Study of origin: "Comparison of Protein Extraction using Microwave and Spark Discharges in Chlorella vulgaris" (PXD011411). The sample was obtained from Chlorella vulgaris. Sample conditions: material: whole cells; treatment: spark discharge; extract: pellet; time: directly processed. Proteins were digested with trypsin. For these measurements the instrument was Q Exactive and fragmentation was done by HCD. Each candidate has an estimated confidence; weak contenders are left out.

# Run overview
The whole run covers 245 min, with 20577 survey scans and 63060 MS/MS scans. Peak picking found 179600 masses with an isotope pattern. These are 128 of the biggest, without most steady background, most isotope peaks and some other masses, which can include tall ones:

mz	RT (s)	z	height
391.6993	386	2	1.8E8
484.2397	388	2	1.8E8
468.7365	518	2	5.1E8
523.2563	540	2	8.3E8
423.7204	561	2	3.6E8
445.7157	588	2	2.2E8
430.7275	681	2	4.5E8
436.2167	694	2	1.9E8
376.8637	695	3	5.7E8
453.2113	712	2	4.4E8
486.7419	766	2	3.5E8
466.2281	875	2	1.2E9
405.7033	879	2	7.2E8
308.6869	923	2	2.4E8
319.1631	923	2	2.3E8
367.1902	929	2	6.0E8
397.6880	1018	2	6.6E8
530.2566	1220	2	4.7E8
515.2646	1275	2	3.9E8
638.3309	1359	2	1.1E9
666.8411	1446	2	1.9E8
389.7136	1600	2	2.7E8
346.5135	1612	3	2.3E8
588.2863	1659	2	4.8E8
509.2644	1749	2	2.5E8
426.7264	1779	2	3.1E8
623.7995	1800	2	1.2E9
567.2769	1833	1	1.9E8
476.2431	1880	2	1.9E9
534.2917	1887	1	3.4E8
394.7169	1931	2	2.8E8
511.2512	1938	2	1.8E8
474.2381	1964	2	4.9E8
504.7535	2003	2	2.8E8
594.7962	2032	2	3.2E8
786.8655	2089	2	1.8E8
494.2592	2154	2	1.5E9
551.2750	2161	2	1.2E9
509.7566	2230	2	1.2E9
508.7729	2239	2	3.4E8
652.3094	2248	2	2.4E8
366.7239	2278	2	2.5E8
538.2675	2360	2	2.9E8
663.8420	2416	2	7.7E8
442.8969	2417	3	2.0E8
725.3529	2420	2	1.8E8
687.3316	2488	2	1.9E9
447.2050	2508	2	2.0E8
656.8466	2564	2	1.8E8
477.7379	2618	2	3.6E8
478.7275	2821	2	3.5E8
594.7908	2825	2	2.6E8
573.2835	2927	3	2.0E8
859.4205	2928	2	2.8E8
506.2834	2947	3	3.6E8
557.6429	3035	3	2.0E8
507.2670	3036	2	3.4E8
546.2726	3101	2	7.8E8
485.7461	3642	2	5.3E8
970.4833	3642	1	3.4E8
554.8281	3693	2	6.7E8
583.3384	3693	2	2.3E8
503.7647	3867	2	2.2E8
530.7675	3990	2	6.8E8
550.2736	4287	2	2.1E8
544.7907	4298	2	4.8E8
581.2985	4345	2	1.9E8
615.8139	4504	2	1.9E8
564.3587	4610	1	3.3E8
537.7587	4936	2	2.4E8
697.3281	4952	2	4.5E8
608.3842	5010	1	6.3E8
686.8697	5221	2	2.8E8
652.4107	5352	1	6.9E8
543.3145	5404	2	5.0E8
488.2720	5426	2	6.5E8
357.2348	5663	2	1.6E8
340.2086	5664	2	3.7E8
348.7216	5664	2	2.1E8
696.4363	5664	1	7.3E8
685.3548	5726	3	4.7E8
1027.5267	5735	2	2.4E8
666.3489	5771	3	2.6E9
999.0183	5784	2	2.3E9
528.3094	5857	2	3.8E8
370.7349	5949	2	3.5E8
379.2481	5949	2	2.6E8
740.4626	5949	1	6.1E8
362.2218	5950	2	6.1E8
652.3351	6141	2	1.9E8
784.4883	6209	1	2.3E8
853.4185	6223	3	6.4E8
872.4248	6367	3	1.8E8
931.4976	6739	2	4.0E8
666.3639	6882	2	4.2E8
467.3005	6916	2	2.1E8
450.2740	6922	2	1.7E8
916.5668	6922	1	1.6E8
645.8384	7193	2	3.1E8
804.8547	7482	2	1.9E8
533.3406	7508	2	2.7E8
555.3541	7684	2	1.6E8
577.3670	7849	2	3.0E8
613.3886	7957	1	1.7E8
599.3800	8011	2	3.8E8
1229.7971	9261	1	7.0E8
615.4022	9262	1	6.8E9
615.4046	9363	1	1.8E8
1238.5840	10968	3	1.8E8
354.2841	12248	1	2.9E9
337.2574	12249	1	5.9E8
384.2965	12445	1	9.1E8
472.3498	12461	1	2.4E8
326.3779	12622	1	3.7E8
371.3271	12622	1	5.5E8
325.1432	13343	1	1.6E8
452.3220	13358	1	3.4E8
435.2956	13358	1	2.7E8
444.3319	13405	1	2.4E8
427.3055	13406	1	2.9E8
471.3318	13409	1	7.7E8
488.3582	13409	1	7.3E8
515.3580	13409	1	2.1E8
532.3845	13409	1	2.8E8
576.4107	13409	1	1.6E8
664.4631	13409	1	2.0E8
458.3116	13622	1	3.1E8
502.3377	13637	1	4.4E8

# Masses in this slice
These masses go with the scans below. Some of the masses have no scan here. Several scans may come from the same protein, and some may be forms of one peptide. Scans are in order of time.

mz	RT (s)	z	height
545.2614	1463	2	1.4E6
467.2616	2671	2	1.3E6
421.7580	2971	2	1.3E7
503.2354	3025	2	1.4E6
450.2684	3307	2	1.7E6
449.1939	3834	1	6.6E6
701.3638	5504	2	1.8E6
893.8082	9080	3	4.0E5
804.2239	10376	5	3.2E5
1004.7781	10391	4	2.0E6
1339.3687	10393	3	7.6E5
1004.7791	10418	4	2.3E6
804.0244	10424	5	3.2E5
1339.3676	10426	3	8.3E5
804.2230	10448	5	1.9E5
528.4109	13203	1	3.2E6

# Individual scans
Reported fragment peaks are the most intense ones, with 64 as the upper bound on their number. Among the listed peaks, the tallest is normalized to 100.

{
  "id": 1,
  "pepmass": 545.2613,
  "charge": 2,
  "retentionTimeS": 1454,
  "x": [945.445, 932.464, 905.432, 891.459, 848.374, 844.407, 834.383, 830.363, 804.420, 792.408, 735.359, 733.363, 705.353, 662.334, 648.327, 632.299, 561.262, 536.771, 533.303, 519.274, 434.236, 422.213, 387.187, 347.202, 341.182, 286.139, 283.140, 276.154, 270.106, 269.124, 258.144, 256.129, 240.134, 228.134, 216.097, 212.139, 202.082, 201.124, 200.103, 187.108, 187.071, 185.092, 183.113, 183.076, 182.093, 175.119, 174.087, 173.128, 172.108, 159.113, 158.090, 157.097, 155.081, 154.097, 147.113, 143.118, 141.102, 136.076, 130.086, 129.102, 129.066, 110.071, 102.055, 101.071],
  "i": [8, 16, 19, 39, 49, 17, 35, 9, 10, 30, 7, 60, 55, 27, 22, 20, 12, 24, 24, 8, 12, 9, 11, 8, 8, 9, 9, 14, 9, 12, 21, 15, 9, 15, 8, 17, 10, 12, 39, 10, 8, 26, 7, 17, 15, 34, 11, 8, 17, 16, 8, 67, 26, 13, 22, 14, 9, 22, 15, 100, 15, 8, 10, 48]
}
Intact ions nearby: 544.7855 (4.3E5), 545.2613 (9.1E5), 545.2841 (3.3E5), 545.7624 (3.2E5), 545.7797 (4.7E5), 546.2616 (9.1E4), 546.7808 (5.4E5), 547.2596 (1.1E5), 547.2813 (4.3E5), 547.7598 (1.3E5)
Top hit: AGIDTAEQER
Match probability: 85%
Other possibilities: anything else - 15%
Protein: Uncharacterized protein (D9Q98_003106, A0A9D4TS44)
Labelled peaks:
- 101.071: a2+
- 102.055: immonium E
- 129.066: b2+
- 158.090: y1-NH3+
- 175.119: y1+
- 561.262: y4+
- 632.299: y5+
- 830.363: y7-H2O+
- 848.374: y7+

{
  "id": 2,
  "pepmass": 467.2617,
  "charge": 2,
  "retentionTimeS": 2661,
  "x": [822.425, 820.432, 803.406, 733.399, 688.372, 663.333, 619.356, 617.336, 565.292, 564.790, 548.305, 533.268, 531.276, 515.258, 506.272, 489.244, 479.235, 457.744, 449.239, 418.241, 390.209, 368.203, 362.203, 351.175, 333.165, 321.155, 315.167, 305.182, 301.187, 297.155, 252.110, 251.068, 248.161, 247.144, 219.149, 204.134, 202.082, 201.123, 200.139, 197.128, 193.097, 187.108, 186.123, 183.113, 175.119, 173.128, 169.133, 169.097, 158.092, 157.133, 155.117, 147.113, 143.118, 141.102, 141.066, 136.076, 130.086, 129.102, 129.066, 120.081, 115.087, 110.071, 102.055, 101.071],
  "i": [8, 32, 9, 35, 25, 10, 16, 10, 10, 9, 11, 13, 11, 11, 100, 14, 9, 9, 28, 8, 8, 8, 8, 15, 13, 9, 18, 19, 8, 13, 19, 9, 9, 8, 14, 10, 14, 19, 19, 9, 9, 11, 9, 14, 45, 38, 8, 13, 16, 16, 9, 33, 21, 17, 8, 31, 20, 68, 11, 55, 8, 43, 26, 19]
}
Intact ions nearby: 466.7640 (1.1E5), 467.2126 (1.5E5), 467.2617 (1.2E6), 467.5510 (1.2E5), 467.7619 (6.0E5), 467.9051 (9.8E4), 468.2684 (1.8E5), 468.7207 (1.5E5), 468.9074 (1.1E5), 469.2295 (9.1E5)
Top hit: LSNLPAYR
Match probability: 99%
Protein: Photosystem I reaction center subunit XI, chloroplastic (D9Q98_005227, A0A9D4YXF8)
Labelled peaks:
- 136.076: immonium Y
- 158.092: y1-NH3+
- 173.128: a2+
- 175.119: y1+
- 183.113: b2-H2O+
- 201.123: b2+
- 297.155: b3-H2O+
- 315.167: b3+
- 321.155: y2-NH3+
- 489.244: y4-NH3+
- 506.272: y4+
- 619.356: y5+
- 733.399: y6+
- 803.406: y7-NH3+
- 820.432: y7+

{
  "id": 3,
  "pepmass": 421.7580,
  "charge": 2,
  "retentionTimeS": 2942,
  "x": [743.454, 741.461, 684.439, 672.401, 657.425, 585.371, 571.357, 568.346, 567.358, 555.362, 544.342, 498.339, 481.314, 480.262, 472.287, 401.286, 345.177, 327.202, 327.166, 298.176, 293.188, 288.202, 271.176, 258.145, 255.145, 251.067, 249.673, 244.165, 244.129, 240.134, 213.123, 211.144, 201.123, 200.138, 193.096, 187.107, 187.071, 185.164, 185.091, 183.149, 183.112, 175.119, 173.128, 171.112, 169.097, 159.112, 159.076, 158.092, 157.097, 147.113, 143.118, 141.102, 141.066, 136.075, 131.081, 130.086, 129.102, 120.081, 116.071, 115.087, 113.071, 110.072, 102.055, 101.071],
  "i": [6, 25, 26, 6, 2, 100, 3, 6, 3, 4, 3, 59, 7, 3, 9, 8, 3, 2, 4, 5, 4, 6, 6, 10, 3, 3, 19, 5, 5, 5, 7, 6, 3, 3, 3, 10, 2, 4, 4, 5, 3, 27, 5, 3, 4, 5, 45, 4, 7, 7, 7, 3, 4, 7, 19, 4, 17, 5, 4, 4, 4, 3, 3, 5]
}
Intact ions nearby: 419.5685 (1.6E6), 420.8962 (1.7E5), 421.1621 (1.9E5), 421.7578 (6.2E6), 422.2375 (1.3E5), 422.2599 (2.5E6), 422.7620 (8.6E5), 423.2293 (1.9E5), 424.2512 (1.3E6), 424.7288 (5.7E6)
Top hit: TGVSPLLR
Match probability: 99%
Protein: Photosystem I reaction center subunit XI, chloroplastic (D9Q98_005227, A0A9D4YXF8)
Labelled peaks:
- 129.102: int. GV-CO
- 131.081: a2+
- 141.066: b2-H2O+
- 157.097: int. GV
- 158.092: y1-NH3+
- 159.076: b2+
- 159.112: int. VS-CO
- 169.097: int. VS-H2O
- 175.119: y1+
- 183.149: int. PL-CO
- 185.091: int. SP
- 187.107: int. VS
- 211.144: int. PL
- 240.134: b3-H2O+
- 244.129: int. GVS
- 249.673: y4++
- 258.145: b3+
- 271.176: y2-NH3+
- 288.202: y2+
- 293.188: y5++
- 298.176: int. SPL
- 327.166: b4-H2O+
- 345.177: b4+
- 401.286: y3+
- 481.314: y4-NH3+
- 498.339: y4+
- 567.358: y5-H2O+
- 568.346: y5-NH3+
- 585.371: y5+
- 684.439: y6+
- 741.461: y7+

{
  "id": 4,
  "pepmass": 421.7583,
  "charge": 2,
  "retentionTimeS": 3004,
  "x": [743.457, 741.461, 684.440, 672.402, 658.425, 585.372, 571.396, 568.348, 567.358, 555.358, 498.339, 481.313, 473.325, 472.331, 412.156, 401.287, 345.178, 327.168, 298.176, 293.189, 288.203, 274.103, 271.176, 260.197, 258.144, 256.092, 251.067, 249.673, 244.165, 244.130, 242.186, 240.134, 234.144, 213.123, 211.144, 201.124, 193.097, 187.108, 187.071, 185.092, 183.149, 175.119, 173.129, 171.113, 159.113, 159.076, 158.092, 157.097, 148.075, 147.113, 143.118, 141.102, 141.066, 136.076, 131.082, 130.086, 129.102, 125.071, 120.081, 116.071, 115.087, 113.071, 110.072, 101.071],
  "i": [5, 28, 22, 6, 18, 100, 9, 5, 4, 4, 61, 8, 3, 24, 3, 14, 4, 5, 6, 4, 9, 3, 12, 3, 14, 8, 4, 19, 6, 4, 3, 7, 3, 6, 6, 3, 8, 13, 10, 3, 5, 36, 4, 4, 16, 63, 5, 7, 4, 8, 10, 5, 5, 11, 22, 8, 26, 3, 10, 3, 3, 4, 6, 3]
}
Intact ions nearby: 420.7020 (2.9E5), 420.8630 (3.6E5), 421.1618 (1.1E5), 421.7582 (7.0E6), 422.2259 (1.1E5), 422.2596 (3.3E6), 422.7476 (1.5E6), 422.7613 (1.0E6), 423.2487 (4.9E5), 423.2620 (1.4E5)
The same precursor as scan 3. The peaks in common include scan 3's y2+, y3+, y4+, y4++, y5+, y5++, y6+ and y7+.
Top hit: TGVSPLLR
Match probability: 99%
Protein: Photosystem I reaction center subunit XI, chloroplastic (D9Q98_005227, A0A9D4YXF8)
Labelled peaks:
- 129.102: int. GV-CO
- 131.082: a2+
- 141.066: b2-H2O+
- 157.097: int. GV
- 158.092: y1-NH3+
- 159.076: b2+
- 159.113: int. VS-CO
- 175.119: y1+
- 183.149: int. PL-CO
- 185.092: int. SP
- 187.108: int. VS
- 211.144: int. PL
- 240.134: b3-H2O+
- 244.130: int. GVS
- 249.673: y4++
- 258.144: b3+
- 271.176: y2-NH3+
- 288.203: y2+
- 293.189: y5++
- 298.176: int. SPL
- 327.168: b4-H2O+
- 345.178: b4+
- 401.287: y3+
- 481.313: y4-NH3+
- 498.339: y4+
- 567.358: y5-H2O+
- 568.348: y5-NH3+
- 585.372: y5+
- 684.440: y6+
- 741.461: y7+

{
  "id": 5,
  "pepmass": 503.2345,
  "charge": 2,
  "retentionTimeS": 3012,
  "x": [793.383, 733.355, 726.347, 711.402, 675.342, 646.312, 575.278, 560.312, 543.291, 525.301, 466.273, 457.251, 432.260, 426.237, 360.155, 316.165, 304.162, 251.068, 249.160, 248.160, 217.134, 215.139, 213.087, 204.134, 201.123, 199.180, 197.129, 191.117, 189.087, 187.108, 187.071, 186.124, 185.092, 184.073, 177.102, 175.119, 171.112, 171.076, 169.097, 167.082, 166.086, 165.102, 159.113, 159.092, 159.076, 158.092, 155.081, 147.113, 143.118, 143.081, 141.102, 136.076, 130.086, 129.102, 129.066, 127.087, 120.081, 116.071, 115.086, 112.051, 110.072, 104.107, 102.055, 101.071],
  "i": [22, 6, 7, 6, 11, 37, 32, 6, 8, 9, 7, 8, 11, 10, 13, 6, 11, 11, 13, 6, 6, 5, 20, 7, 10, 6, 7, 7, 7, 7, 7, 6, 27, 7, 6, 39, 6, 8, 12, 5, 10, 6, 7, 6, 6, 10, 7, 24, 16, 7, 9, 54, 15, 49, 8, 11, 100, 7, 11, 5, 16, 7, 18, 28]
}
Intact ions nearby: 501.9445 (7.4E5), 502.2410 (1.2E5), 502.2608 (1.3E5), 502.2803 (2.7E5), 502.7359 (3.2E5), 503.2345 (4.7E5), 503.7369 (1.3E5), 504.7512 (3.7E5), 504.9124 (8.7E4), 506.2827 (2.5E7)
Top hit: DPFAAAEER
Match probability: 98%
Protein: Uncharacterized protein (D9Q98_004162, A0A9D4TRS4)
Labelled peaks:
- 102.055: immonium E
- 120.081: immonium F
- 158.092: y1-NH3+
- 175.119: y1+
- 185.092: a2+
- 213.087: b2+
- 304.162: y2+
- 316.165: int. PFA
- 360.155: b3+
- 575.278: y5+
- 646.312: y6+
- 793.383: y7+

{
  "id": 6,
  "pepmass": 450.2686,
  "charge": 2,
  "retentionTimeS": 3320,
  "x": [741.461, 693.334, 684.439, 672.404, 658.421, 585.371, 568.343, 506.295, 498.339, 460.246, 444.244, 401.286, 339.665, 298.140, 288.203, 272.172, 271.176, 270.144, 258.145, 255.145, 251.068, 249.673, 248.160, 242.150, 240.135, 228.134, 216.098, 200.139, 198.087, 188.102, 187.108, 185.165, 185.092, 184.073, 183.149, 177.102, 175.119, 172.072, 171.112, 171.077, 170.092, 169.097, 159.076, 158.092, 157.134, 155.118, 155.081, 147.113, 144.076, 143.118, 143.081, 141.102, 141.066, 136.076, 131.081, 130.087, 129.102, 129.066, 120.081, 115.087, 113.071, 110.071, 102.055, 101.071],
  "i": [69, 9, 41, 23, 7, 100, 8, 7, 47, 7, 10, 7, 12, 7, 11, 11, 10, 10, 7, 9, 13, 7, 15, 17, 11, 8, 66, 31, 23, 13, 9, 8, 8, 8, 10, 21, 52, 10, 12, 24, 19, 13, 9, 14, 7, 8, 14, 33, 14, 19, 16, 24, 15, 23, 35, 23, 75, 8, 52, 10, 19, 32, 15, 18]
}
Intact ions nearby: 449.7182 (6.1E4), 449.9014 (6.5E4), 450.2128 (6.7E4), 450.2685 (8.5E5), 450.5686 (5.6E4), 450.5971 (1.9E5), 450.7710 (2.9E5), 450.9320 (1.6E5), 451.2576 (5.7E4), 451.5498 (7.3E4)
Compared with scan 4, this peptide measures about 57.02 Da heavier. Recurring here: scan 4's y1+, y2+, y3+, y4+, y4++, y5+, y6+ and y7+. Shifted by that mass: scan 4's b2+ to 216.098.
Top hit: (+57.02)-TGVSPLLR
Match probability: 90%
Protein: Photosystem I reaction center subunit XI, chloroplastic (D9Q98_005227, A0A9D4YXF8)
Labelled peaks:
- 131.081: a1+
- 158.092: y1-NH3+
- 159.076: b1+
- 175.119: y1+
- 188.102: a2+
- 198.087: b2-H2O+
- 216.098: b2+
- 249.673: y4++
- 271.176: y2-NH3+
- 288.203: y2+
- 401.286: y3+
- 498.339: y4+
- 568.343: y5-NH3+
- 585.371: y5+
- 684.439: y6+
- 741.461: y7+

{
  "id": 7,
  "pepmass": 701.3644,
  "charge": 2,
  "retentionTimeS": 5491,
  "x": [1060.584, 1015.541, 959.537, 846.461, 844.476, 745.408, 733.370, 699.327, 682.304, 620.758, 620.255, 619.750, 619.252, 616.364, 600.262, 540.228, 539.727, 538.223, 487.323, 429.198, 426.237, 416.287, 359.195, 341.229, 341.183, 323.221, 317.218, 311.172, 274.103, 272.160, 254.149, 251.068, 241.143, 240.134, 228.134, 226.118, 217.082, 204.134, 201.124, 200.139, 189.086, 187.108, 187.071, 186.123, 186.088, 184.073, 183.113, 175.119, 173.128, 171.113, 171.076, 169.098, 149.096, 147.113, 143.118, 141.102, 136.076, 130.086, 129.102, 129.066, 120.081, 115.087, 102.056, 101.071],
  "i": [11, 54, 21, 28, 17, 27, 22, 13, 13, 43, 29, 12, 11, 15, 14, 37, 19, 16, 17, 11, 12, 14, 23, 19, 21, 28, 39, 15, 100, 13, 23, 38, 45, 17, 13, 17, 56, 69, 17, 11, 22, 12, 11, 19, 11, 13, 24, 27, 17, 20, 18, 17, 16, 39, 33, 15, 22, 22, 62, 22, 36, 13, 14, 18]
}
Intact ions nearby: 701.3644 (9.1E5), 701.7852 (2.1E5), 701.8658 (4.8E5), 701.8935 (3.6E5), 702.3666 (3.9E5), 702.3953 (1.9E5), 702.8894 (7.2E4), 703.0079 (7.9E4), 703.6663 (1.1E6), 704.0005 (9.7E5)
Top hit: TDGLGNVEEAVIGK
Match probability: 99%
Protein: Uncharacterized protein (D9Q98_004162, A0A9D4TRS4)
Labelled peaks:
- 102.056: immonium E
- 129.102: y1-H2O+
- 130.086: y1-NH3+
- 147.113: y1+
- 186.123: y2-H2O+
- 187.108: y2-NH3+
- 189.086: a2+
- 204.134: y2+
- 217.082: b2+
- 228.134: int. GLG
- 274.103: b3+
- 317.218: y3+
- 416.287: y4+
- 429.198: int. VEEA
- 487.323: y5+
- 616.364: y6+
- 745.408: y7+
- 844.476: y8+
- 1015.541: y10+

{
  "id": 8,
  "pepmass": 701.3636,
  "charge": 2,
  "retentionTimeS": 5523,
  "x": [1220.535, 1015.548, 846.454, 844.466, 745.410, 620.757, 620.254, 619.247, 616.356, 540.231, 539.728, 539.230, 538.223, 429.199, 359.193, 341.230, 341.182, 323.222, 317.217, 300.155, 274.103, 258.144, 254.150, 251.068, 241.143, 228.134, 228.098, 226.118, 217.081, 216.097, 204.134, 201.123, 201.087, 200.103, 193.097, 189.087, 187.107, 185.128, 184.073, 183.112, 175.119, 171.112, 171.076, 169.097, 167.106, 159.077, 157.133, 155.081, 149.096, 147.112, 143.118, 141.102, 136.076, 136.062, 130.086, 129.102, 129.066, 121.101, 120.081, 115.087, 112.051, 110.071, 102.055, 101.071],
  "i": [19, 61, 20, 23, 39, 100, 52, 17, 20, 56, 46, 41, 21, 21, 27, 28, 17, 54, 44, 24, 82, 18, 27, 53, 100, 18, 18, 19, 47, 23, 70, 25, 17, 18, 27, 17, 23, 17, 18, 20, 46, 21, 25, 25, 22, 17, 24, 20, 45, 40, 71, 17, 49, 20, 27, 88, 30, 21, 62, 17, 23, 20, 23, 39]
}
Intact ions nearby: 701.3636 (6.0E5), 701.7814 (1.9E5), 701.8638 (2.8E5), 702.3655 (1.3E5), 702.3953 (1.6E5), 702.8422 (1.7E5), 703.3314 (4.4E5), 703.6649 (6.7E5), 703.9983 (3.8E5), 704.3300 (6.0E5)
Same precursor as scan 7. Shared peaks include that scan's b3+, y1+, y2+, y3+, y6+, y7+, y8+ and y10+.
Top hit: TDGLGNVEEAVIGK
Match probability: 99%
Protein: Uncharacterized protein (D9Q98_004162, A0A9D4TRS4)
Labelled peaks:
- 102.055: immonium E
- 129.102: y1-H2O+
- 130.086: y1-NH3+
- 147.112: y1+
- 187.107: y2-NH3+
- 189.087: a2+
- 204.134: y2+
- 217.081: b2+
- 228.134: int. GLG
- 274.103: b3+
- 300.155: int. EAV
- 317.217: y3+
- 429.199: int. VEEA
- 540.231: b6-H2O+
- 616.356: y6+
- 745.410: y7+
- 844.466: y8+
- 1015.548: y10+

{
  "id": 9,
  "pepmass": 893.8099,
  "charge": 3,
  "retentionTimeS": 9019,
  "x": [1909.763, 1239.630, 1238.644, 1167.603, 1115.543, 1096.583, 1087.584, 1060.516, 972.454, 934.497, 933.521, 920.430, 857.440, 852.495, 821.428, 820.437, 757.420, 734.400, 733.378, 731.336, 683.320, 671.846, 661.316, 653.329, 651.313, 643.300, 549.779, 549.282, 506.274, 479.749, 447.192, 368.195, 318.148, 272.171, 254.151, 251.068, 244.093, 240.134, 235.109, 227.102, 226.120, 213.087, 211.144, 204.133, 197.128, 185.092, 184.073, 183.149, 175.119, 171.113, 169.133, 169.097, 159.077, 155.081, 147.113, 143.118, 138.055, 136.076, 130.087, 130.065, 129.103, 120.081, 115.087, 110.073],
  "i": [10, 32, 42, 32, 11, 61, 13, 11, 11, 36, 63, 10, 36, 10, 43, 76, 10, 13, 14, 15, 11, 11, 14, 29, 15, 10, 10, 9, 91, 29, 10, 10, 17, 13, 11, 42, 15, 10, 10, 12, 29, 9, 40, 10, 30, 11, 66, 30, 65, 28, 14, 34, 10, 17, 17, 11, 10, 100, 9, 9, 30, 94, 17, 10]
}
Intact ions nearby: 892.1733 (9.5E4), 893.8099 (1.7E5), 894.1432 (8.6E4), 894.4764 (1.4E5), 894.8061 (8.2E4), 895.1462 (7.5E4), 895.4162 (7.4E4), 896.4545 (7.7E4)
Compared with scan 2, the neutral mass is about 1745.90 Da heavier. Recurring here: that scan's y1+, y4+ and y7+.
Top hit: IGM(+15.99)LETPVTSSPLVAAYLSNLPAYR
Match probability: 90%
Protein: Photosystem I reaction center subunit XI, chloroplastic (D9Q98_005227, A0A9D4YXF8)
Labelled peaks:
- 136.076: immonium Y
- 143.118: a2+
- 171.113: b2+
- 175.119: y1+
- 254.151: b3-CH4SO+
- 318.148: b3+
- 447.192: int. GM(+15.99)LE
- 506.274: y4+
- 643.300: b6-H2O+
- 661.316: b6+
- 820.437: y7+
- 857.440: b8+
- 933.521: y8+
- 1096.583: y9+
- 1167.603: y10+
- 1238.644: y11+

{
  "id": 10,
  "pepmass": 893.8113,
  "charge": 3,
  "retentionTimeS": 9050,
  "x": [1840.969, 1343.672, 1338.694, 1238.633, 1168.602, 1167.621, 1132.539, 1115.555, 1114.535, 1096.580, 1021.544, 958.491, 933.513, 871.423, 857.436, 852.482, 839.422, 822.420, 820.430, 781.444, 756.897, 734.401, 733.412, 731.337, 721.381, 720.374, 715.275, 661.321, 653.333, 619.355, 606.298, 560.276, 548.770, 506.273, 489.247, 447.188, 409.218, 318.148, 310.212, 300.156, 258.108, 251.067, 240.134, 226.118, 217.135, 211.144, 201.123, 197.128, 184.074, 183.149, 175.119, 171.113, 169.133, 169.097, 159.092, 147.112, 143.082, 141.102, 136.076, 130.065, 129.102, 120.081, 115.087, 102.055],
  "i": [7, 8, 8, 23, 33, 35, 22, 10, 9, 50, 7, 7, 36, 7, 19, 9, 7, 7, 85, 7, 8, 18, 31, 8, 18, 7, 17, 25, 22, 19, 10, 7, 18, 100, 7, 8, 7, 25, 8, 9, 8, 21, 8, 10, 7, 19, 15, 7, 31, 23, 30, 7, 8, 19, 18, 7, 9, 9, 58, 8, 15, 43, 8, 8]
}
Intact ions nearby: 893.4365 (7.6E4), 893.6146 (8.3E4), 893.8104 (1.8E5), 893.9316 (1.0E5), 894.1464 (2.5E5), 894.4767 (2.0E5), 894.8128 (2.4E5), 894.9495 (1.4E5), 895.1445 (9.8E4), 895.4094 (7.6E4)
Same precursor as scan 9. Recurring here: that scan's b8+, y1+, y4+, y7+, y8+, y9+, y10+ and y11+.
Top hit: IGM(+15.99)LETPVTSSPLVAAYLSNLPAYR
Match probability: 99%
Protein: Photosystem I reaction center subunit XI, chloroplastic (D9Q98_005227, A0A9D4YXF8)
Labelled peaks:
- 102.055: immonium E
- 115.087: int. AA-CO
- 136.076: immonium Y
- 141.102: int. PA-CO
- 143.082: int. AA
- 169.097: int. PA
- 169.133: int. PV-CO
- 171.113: b2+
- 175.119: y1+
- 183.149: int. PL-CO
- 197.128: int. PV
- 201.123: int. VT
- 211.144: int. PL
- 310.212: int. PLV
- 318.148: b3+
- 409.218: y3+
- 447.188: int. GM(+15.99)LE
- 489.247: y4-NH3+
- 506.273: y4+
- 560.276: b5+
- 619.355: y5+
- 661.321: b6+
- 820.430: y7+
- 839.422: b8-H2O+
- 857.436: b8+
- 933.513: y8+
- 958.491: b9+
- 1096.580: y9+
- 1114.535: b11-H2O+
- 1132.539: b11+
- 1167.621: y10+
- 1238.633: y11+

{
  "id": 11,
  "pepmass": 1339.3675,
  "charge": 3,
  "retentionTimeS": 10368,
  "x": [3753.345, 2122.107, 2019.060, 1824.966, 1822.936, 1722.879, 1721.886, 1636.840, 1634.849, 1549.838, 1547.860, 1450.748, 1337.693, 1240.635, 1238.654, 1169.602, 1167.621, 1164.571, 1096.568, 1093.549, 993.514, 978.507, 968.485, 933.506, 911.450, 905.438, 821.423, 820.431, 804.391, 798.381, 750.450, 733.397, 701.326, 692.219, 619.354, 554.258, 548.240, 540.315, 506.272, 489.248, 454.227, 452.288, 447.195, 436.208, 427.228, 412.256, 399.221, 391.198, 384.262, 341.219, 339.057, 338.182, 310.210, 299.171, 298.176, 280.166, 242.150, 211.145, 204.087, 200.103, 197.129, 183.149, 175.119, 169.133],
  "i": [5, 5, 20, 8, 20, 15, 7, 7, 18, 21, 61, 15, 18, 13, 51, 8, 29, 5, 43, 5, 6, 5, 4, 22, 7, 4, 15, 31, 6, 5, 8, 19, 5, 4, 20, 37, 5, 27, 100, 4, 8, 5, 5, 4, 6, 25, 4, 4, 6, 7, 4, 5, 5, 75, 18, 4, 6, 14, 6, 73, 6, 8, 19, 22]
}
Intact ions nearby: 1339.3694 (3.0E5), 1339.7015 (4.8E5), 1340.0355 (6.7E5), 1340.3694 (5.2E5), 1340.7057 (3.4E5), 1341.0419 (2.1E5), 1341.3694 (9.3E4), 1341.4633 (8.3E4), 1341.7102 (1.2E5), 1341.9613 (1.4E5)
Compared with scan 10, the neutral mass is about 1336.67 Da heavier. The peaks in common include scan 10's y1+, y4+, y5+, y7+, y8+, y9+, y10+ and y11+.
Top hit: AQVIQPINNDPFIGM(+15.99)LETPVTSSPLVAAYLSNLPAYR
Match probability: 99%
Protein: Photosystem I reaction center subunit XI, chloroplastic (D9Q98_005227, A0A9D4YXF8)
Labelled peaks:
- 169.133: int. PV-CO
- 175.119: y1+
- 183.149: int. PI-CO
- 197.129: int. PV
- 200.103: b2+
- 211.145: int. PI
- 242.150: int. IQ
- 280.166: int. TPV-H2O
- 298.176: int. TPV
- 299.171: b3+
- 310.210: int. PLV
- 338.182: y2+
- 341.219: int. QVI
- 384.262: a4+
- 399.221: int. TPVT
- 412.256: b4+
- 452.288: int. IQPI
- 489.248: y4-NH3+
- 506.272: y4+
- 540.315: b5+
- 554.258: int. PINND
- 619.354: y5+
- 733.397: y6+
- 750.450: b7+
- 820.431: y7+
- 933.506: y8+
- 1093.549: b10+
- 1096.568: y9+
- 1167.621: y10+
- 1238.654: y11+
- 1337.693: b12+
- 1547.860: y14+

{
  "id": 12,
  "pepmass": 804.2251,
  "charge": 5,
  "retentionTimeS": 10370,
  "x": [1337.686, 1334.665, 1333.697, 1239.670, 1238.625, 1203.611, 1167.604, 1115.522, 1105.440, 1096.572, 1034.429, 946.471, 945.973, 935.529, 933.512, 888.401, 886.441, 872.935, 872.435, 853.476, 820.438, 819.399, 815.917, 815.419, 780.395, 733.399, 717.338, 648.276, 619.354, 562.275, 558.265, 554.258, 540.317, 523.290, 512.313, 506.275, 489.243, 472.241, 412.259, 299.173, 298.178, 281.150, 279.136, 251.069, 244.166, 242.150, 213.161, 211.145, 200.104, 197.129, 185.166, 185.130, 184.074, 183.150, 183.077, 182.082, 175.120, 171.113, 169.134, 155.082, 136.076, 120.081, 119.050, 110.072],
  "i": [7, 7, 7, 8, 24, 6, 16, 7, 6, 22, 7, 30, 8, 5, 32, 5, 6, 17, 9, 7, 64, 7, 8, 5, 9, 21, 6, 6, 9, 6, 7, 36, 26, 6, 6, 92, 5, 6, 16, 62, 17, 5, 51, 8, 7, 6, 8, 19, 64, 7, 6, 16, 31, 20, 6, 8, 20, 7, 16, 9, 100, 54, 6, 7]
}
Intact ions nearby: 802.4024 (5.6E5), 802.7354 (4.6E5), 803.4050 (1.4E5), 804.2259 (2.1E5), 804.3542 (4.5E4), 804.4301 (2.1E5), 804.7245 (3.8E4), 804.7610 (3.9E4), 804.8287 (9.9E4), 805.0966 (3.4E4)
Top hit: AQVIQPINNDPFIGM(+15.99)LETPVTSSPLVAAYLSNLPAYR at M+1
Match probability: 85%
Other possibilities: anything else - 15%
Protein: Photosystem I reaction center subunit XI, chloroplastic (D9Q98_005227, A0A9D4YXF8)
Labelled peaks:
- 120.081: immonium F
- 136.076: immonium Y
- 169.134: int. PV-CO
- 171.113: int. IG
- 175.120: y1+
- 183.077: b2-NH3+
- 183.150: int. PI-CO
- 185.166: int. VI-CO
- 197.129: int. PV
- 200.104: b2+
- 211.145: int. PI
- 213.161: int. VI
- 242.150: int. IQ
- 298.178: int. TPV
- 299.173: b3+
- 412.259: b4+
- 472.241: int. PVTSS
- 489.243: y4-NH3+
- 506.275: y4+
- 523.290: b5-NH3+
- 540.317: b5+
- 554.258: int. PINND
- 562.275: int. PFIGM(+15.99)
- 619.354: y5+
- 733.399: y6+
- 820.438: y7+
- 933.512: y8+
- 1096.572: y9+
- 1167.604: y10+
- 1337.686: b12+

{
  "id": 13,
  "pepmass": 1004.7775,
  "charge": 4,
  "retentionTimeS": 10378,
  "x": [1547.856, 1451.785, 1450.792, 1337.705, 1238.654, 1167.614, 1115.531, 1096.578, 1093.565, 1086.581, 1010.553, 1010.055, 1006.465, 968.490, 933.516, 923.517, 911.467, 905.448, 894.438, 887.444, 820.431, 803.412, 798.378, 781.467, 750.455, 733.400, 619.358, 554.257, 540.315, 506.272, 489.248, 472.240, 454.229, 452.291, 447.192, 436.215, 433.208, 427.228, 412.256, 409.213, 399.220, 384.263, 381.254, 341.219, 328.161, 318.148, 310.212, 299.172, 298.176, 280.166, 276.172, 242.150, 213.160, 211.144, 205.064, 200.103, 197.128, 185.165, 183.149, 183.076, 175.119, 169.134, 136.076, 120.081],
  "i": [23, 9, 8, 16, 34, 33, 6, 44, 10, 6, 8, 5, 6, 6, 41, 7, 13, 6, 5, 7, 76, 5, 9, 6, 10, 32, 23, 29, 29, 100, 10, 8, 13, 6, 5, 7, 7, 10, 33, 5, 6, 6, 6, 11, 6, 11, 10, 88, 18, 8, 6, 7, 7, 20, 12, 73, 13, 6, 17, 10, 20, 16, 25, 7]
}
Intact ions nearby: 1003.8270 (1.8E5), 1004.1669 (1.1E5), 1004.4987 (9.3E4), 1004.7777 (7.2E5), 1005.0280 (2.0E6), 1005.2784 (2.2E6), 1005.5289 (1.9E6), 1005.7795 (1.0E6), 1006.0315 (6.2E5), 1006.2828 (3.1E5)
The same neutral mass as scan 11, in a different charge state and at about the same time. The peaks in common include scan 11's y5+, y6+, y7+, y8+, y9+, y10+, y11+ and y14+.
Top hit: AQVIQPINNDPFIGM(+15.99)LETPVTSSPLVAAYLSNLPAYR
Match probability: 99%
Protein: Photosystem I reaction center subunit XI, chloroplastic (D9Q98_005227, A0A9D4YXF8)
Labelled peaks:
- 120.081: immonium F
- 136.076: immonium Y
- 169.134: int. PV-CO
- 175.119: y1+
- 183.076: b2-NH3+
- 183.149: int. PI-CO
- 185.165: int. VI-CO
- 197.128: int. PV
- 200.103: b2+
- 205.064: int. GM(+15.99)
- 211.144: int. PI
- 213.160: int. VI
- 242.150: int. IQ
- 280.166: int. TPV-H2O
- 298.176: int. TPV
- 299.172: b3+
- 310.212: int. PLV
- 318.148: int. IGM(+15.99)
- 341.219: int. QVI
- 384.263: a4+
- 412.256: b4+
- 447.192: int. GM(+15.99)LE
- 452.291: int. IQPI
- 472.240: int. PVTSS
- 489.248: y4-NH3+
- 506.272: y4+
- 540.315: b5+
- 554.257: int. PINND
- 619.358: y5+
- 733.400: y6+
- 750.455: b7+
- 803.412: y7-NH3+
- 820.431: y7+
- 933.516: y8+
- 1010.055: y19++
- 1010.553: y19++ 13C
- 1093.565: b10+
- 1096.578: y9+
- 1167.614: y10+
- 1238.654: y11+
- 1547.856: y14+

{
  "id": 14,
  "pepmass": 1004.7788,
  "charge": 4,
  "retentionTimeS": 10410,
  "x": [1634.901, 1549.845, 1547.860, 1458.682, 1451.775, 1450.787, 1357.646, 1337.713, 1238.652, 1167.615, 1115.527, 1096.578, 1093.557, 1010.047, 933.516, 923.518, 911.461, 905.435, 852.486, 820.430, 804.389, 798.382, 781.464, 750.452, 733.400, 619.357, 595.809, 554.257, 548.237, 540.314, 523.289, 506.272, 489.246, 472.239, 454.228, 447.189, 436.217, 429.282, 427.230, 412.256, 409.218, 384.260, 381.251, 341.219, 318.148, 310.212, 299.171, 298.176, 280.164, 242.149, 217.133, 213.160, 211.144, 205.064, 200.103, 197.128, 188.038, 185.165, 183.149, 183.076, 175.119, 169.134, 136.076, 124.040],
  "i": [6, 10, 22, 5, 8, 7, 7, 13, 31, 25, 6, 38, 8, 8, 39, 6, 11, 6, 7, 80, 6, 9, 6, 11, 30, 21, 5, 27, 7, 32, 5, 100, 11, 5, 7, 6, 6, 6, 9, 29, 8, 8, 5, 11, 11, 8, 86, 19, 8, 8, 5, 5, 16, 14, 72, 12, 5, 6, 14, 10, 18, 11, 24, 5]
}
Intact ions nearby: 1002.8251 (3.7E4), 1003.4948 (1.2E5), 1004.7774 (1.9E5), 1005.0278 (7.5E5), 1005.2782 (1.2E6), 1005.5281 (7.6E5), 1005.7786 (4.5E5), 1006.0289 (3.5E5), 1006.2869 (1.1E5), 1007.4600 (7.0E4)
The same precursor as scan 13. The peaks in common include that scan's y6+, y7+, y8+, y9+, y10+, y11+, y14+ and y19++.
Top hit: AQVIQPINNDPFIGM(+15.99)LETPVTSSPLVAAYLSNLPAYR
Match probability: 99%
Protein: Photosystem I reaction center subunit XI, chloroplastic (D9Q98_005227, A0A9D4YXF8)
Labelled peaks:
- 136.076: immonium Y
- 169.134: int. PV-CO
- 175.119: y1+
- 183.076: b2-NH3+
- 183.149: int. PI-CO
- 185.165: int. VI-CO
- 197.128: int. PV
- 200.103: b2+
- 205.064: int. GM(+15.99)
- 211.144: int. PI
- 213.160: int. VI
- 242.149: int. IQ
- 280.164: int. TPV-H2O
- 298.176: int. TPV
- 299.171: b3+
- 310.212: int. PLV
- 318.148: int. IGM(+15.99)
- 341.219: int. QVI
- 381.251: int. PLVA
- 384.260: a4+
- 409.218: y3+
- 412.256: b4+
- 447.189: int. GM(+15.99)LE
- 472.239: int. PVTSS
- 489.246: y4-NH3+
- 506.272: y4+
- 523.289: b5-NH3+
- 540.314: b5+
- 554.257: int. PINND
- 619.357: y5+
- 733.400: y6+
- 750.452: b7+
- 820.430: y7+
- 933.516: y8+
- 1010.047: y19++
- 1093.557: b10+
- 1096.578: y9+
- 1167.615: y10+
- 1238.652: y11+
- 1337.713: y12+
- 1547.860: y14+
- 1634.901: y15+

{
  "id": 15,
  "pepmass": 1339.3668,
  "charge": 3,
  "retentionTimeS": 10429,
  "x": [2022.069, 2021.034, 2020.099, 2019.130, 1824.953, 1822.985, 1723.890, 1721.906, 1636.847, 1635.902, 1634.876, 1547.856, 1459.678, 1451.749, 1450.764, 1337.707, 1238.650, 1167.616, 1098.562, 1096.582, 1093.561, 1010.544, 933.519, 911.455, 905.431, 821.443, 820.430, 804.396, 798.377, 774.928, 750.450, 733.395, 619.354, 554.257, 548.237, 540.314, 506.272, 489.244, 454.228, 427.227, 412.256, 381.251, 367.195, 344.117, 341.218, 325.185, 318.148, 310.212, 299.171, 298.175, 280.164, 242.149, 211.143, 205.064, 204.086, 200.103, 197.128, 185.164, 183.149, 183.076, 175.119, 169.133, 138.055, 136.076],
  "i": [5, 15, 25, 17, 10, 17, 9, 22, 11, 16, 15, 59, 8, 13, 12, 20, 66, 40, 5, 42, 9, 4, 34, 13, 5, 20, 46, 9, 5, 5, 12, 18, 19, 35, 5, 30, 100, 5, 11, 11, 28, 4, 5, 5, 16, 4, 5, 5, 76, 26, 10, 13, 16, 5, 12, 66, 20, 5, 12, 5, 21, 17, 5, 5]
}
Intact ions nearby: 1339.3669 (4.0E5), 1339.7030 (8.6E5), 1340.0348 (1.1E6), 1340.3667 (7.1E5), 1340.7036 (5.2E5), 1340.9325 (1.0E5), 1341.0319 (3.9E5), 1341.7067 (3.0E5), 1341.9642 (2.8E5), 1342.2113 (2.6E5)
The same precursor as scan 11. The peaks in common include that scan's y5+, y6+, y7+, y8+, y9+, y10+, y11+ and y14+.
Top hit: AQVIQPINNDPFIGM(+15.99)LETPVTSSPLVAAYLSNLPAYR
Match probability: 99%
Protein: Photosystem I reaction center subunit XI, chloroplastic (D9Q98_005227, A0A9D4YXF8)
Labelled peaks:
- 136.076: immonium Y
- 169.133: int. PV-CO
- 175.119: y1+
- 183.076: b2-NH3+
- 183.149: int. PI-CO
- 197.128: int. PV
- 200.103: b2+
- 205.064: int. GM(+15.99)
- 211.143: int. PI
- 242.149: int. IQ
- 280.164: int. TPV-H2O
- 298.175: int. TPV
- 299.171: b3+
- 310.212: int. PLV
- 318.148: int. IGM(+15.99)
- 325.185: int. PIN
- 341.218: int. QVI
- 344.117: int. NND
- 381.251: int. PLVA
- 412.256: b4+
- 489.244: y4-NH3+
- 506.272: y4+
- 540.314: b5+
- 554.257: int. PINND
- 619.354: y5+
- 733.395: y6+
- 750.450: b7+
- 820.430: y7+
- 933.519: y8+
- 1093.561: b10+
- 1096.582: y9+
- 1167.616: y10+
- 1238.650: y11+
- 1450.764: b13+
- 1547.856: y14+
- 1634.876: y15+
- 1721.906: y16+
- 1822.985: y17+

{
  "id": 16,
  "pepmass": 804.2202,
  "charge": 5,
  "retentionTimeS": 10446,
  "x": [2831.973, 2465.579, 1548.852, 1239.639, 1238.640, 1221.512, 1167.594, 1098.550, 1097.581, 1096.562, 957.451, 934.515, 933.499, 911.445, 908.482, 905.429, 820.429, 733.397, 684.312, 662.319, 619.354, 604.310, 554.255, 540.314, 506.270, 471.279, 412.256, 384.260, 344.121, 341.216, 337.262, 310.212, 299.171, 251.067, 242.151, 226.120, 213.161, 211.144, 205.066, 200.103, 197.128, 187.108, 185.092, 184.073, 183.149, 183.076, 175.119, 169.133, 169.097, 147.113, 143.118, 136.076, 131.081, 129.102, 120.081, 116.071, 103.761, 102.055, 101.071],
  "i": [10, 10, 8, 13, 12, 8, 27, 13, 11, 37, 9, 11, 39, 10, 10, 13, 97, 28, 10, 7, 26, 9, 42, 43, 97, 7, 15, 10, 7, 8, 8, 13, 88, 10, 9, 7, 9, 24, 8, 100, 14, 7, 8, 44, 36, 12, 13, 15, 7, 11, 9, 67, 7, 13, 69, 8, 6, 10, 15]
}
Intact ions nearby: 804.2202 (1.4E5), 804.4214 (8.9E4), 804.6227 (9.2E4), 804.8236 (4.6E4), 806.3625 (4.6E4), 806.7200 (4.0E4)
Top hit: AQVIQPINN(+0.98)DPFIGM(+15.99)LETPVTSSPLVAAYLSNLPAYR
Match probability: 30%
Other possibilities: AQVIQPIN(+0.98)NDPFIGM(+15.99)LETPVTSSPLVAAYLSNLPAYR - 30%; AQVIQPINNDPFIGM(+15.99)LETPVTSSPLVAAYLSNLPAYR at M+1 - 25%; anything else - 15%
The 1 Da shift has two readings: isotope or deamidation.
Protein: Photosystem I reaction center subunit XI, chloroplastic (D9Q98_005227, A0A9D4YXF8)
Labelled peaks under the best match:
- 101.071: immonium Q
- 102.055: immonium E
- 120.081: immonium F
- 136.076: immonium Y
- 169.097: int. PA
- 169.133: int. PV-CO
- 175.119: y1+
- 183.076: b2-NH3+
- 183.149: int. PI-CO
- 185.092: int. SP
- 197.128: int. PV
- 200.103: b2+
- 211.144: int. PI
- 213.161: int. VI
- 226.120: int. QP
- 242.151: int. IQ
- 299.171: b3+
- 310.212: int. PLV
- 341.216: int. QVI
- 384.260: a4+
- 412.256: b4+
- 506.270: y4+
- 540.314: b5+
- 619.354: y5+
- 733.397: y6+
- 820.429: y7+
- 1238.640: y11+
- 1239.639: y11+ 13C

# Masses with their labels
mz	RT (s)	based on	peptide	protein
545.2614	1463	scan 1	AGIDTAEQER	Uncharacterized protein (A0A9D4TS44)
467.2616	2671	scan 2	LSNLPAYR	Photosystem I reaction center subunit XI, chloroplastic (A0A9D4YXF8)
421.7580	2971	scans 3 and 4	TGVSPLLR	Photosystem I reaction center subunit XI, chloroplastic (A0A9D4YXF8)
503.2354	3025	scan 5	DPFAAAEER	Uncharacterized protein (A0A9D4TRS4)
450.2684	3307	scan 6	(+57.02)-TGVSPLLR	Photosystem I reaction center subunit XI, chloroplastic (A0A9D4YXF8)
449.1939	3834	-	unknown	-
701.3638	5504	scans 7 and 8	TDGLGNVEEAVIGK	Uncharacterized protein (A0A9D4TRS4)
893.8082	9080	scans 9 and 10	IGM(+15.99)LETPVTSSPLVAAYLSNLPAYR	Photosystem I reaction center subunit XI, chloroplastic (A0A9D4YXF8)
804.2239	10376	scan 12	AQVIQPINNDPFIGM(+15.99)LETPVTSSPLVAAYLSNLPAYR at M+1	Photosystem I reaction center subunit XI, chloroplastic (A0A9D4YXF8)
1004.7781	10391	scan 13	AQVIQPINNDPFIGM(+15.99)LETPVTSSPLVAAYLSNLPAYR	Photosystem I reaction center subunit XI, chloroplastic (A0A9D4YXF8)
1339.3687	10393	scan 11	AQVIQPINNDPFIGM(+15.99)LETPVTSSPLVAAYLSNLPAYR	Photosystem I reaction center subunit XI, chloroplastic (A0A9D4YXF8)
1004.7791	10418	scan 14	AQVIQPINNDPFIGM(+15.99)LETPVTSSPLVAAYLSNLPAYR	Photosystem I reaction center subunit XI, chloroplastic (A0A9D4YXF8)
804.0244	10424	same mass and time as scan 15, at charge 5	AQVIQPINNDPFIGM(+15.99)LETPVTSSPLVAAYLSNLPAYR	Photosystem I reaction center subunit XI, chloroplastic (A0A9D4YXF8)
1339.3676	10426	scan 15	AQVIQPINNDPFIGM(+15.99)LETPVTSSPLVAAYLSNLPAYR	Photosystem I reaction center subunit XI, chloroplastic (A0A9D4YXF8)
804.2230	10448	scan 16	AQVIQPINN(+0.98)DPFIGM(+15.99)LETPVTSSPLVAAYLSNLPAYR (uncertain)	Photosystem I reaction center subunit XI, chloroplastic (A0A9D4YXF8)
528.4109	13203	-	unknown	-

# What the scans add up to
- Scans 2, 3, 4, 6, 9, 10, 11, 12, 13, 14, 15 and 16: 4 peptides of Photosystem I reaction center subunit XI, chloroplastic (D9Q98_005227, A0A9D4YXF8). These scans cover residues 37-81 of its 195 residues.
- Scans 5, 7 and 8: 2 peptides of Uncharacterized protein (D9Q98_004162, A0A9D4TRS4). These scans cover residues 61-69 and 177-190 of its 206 residues.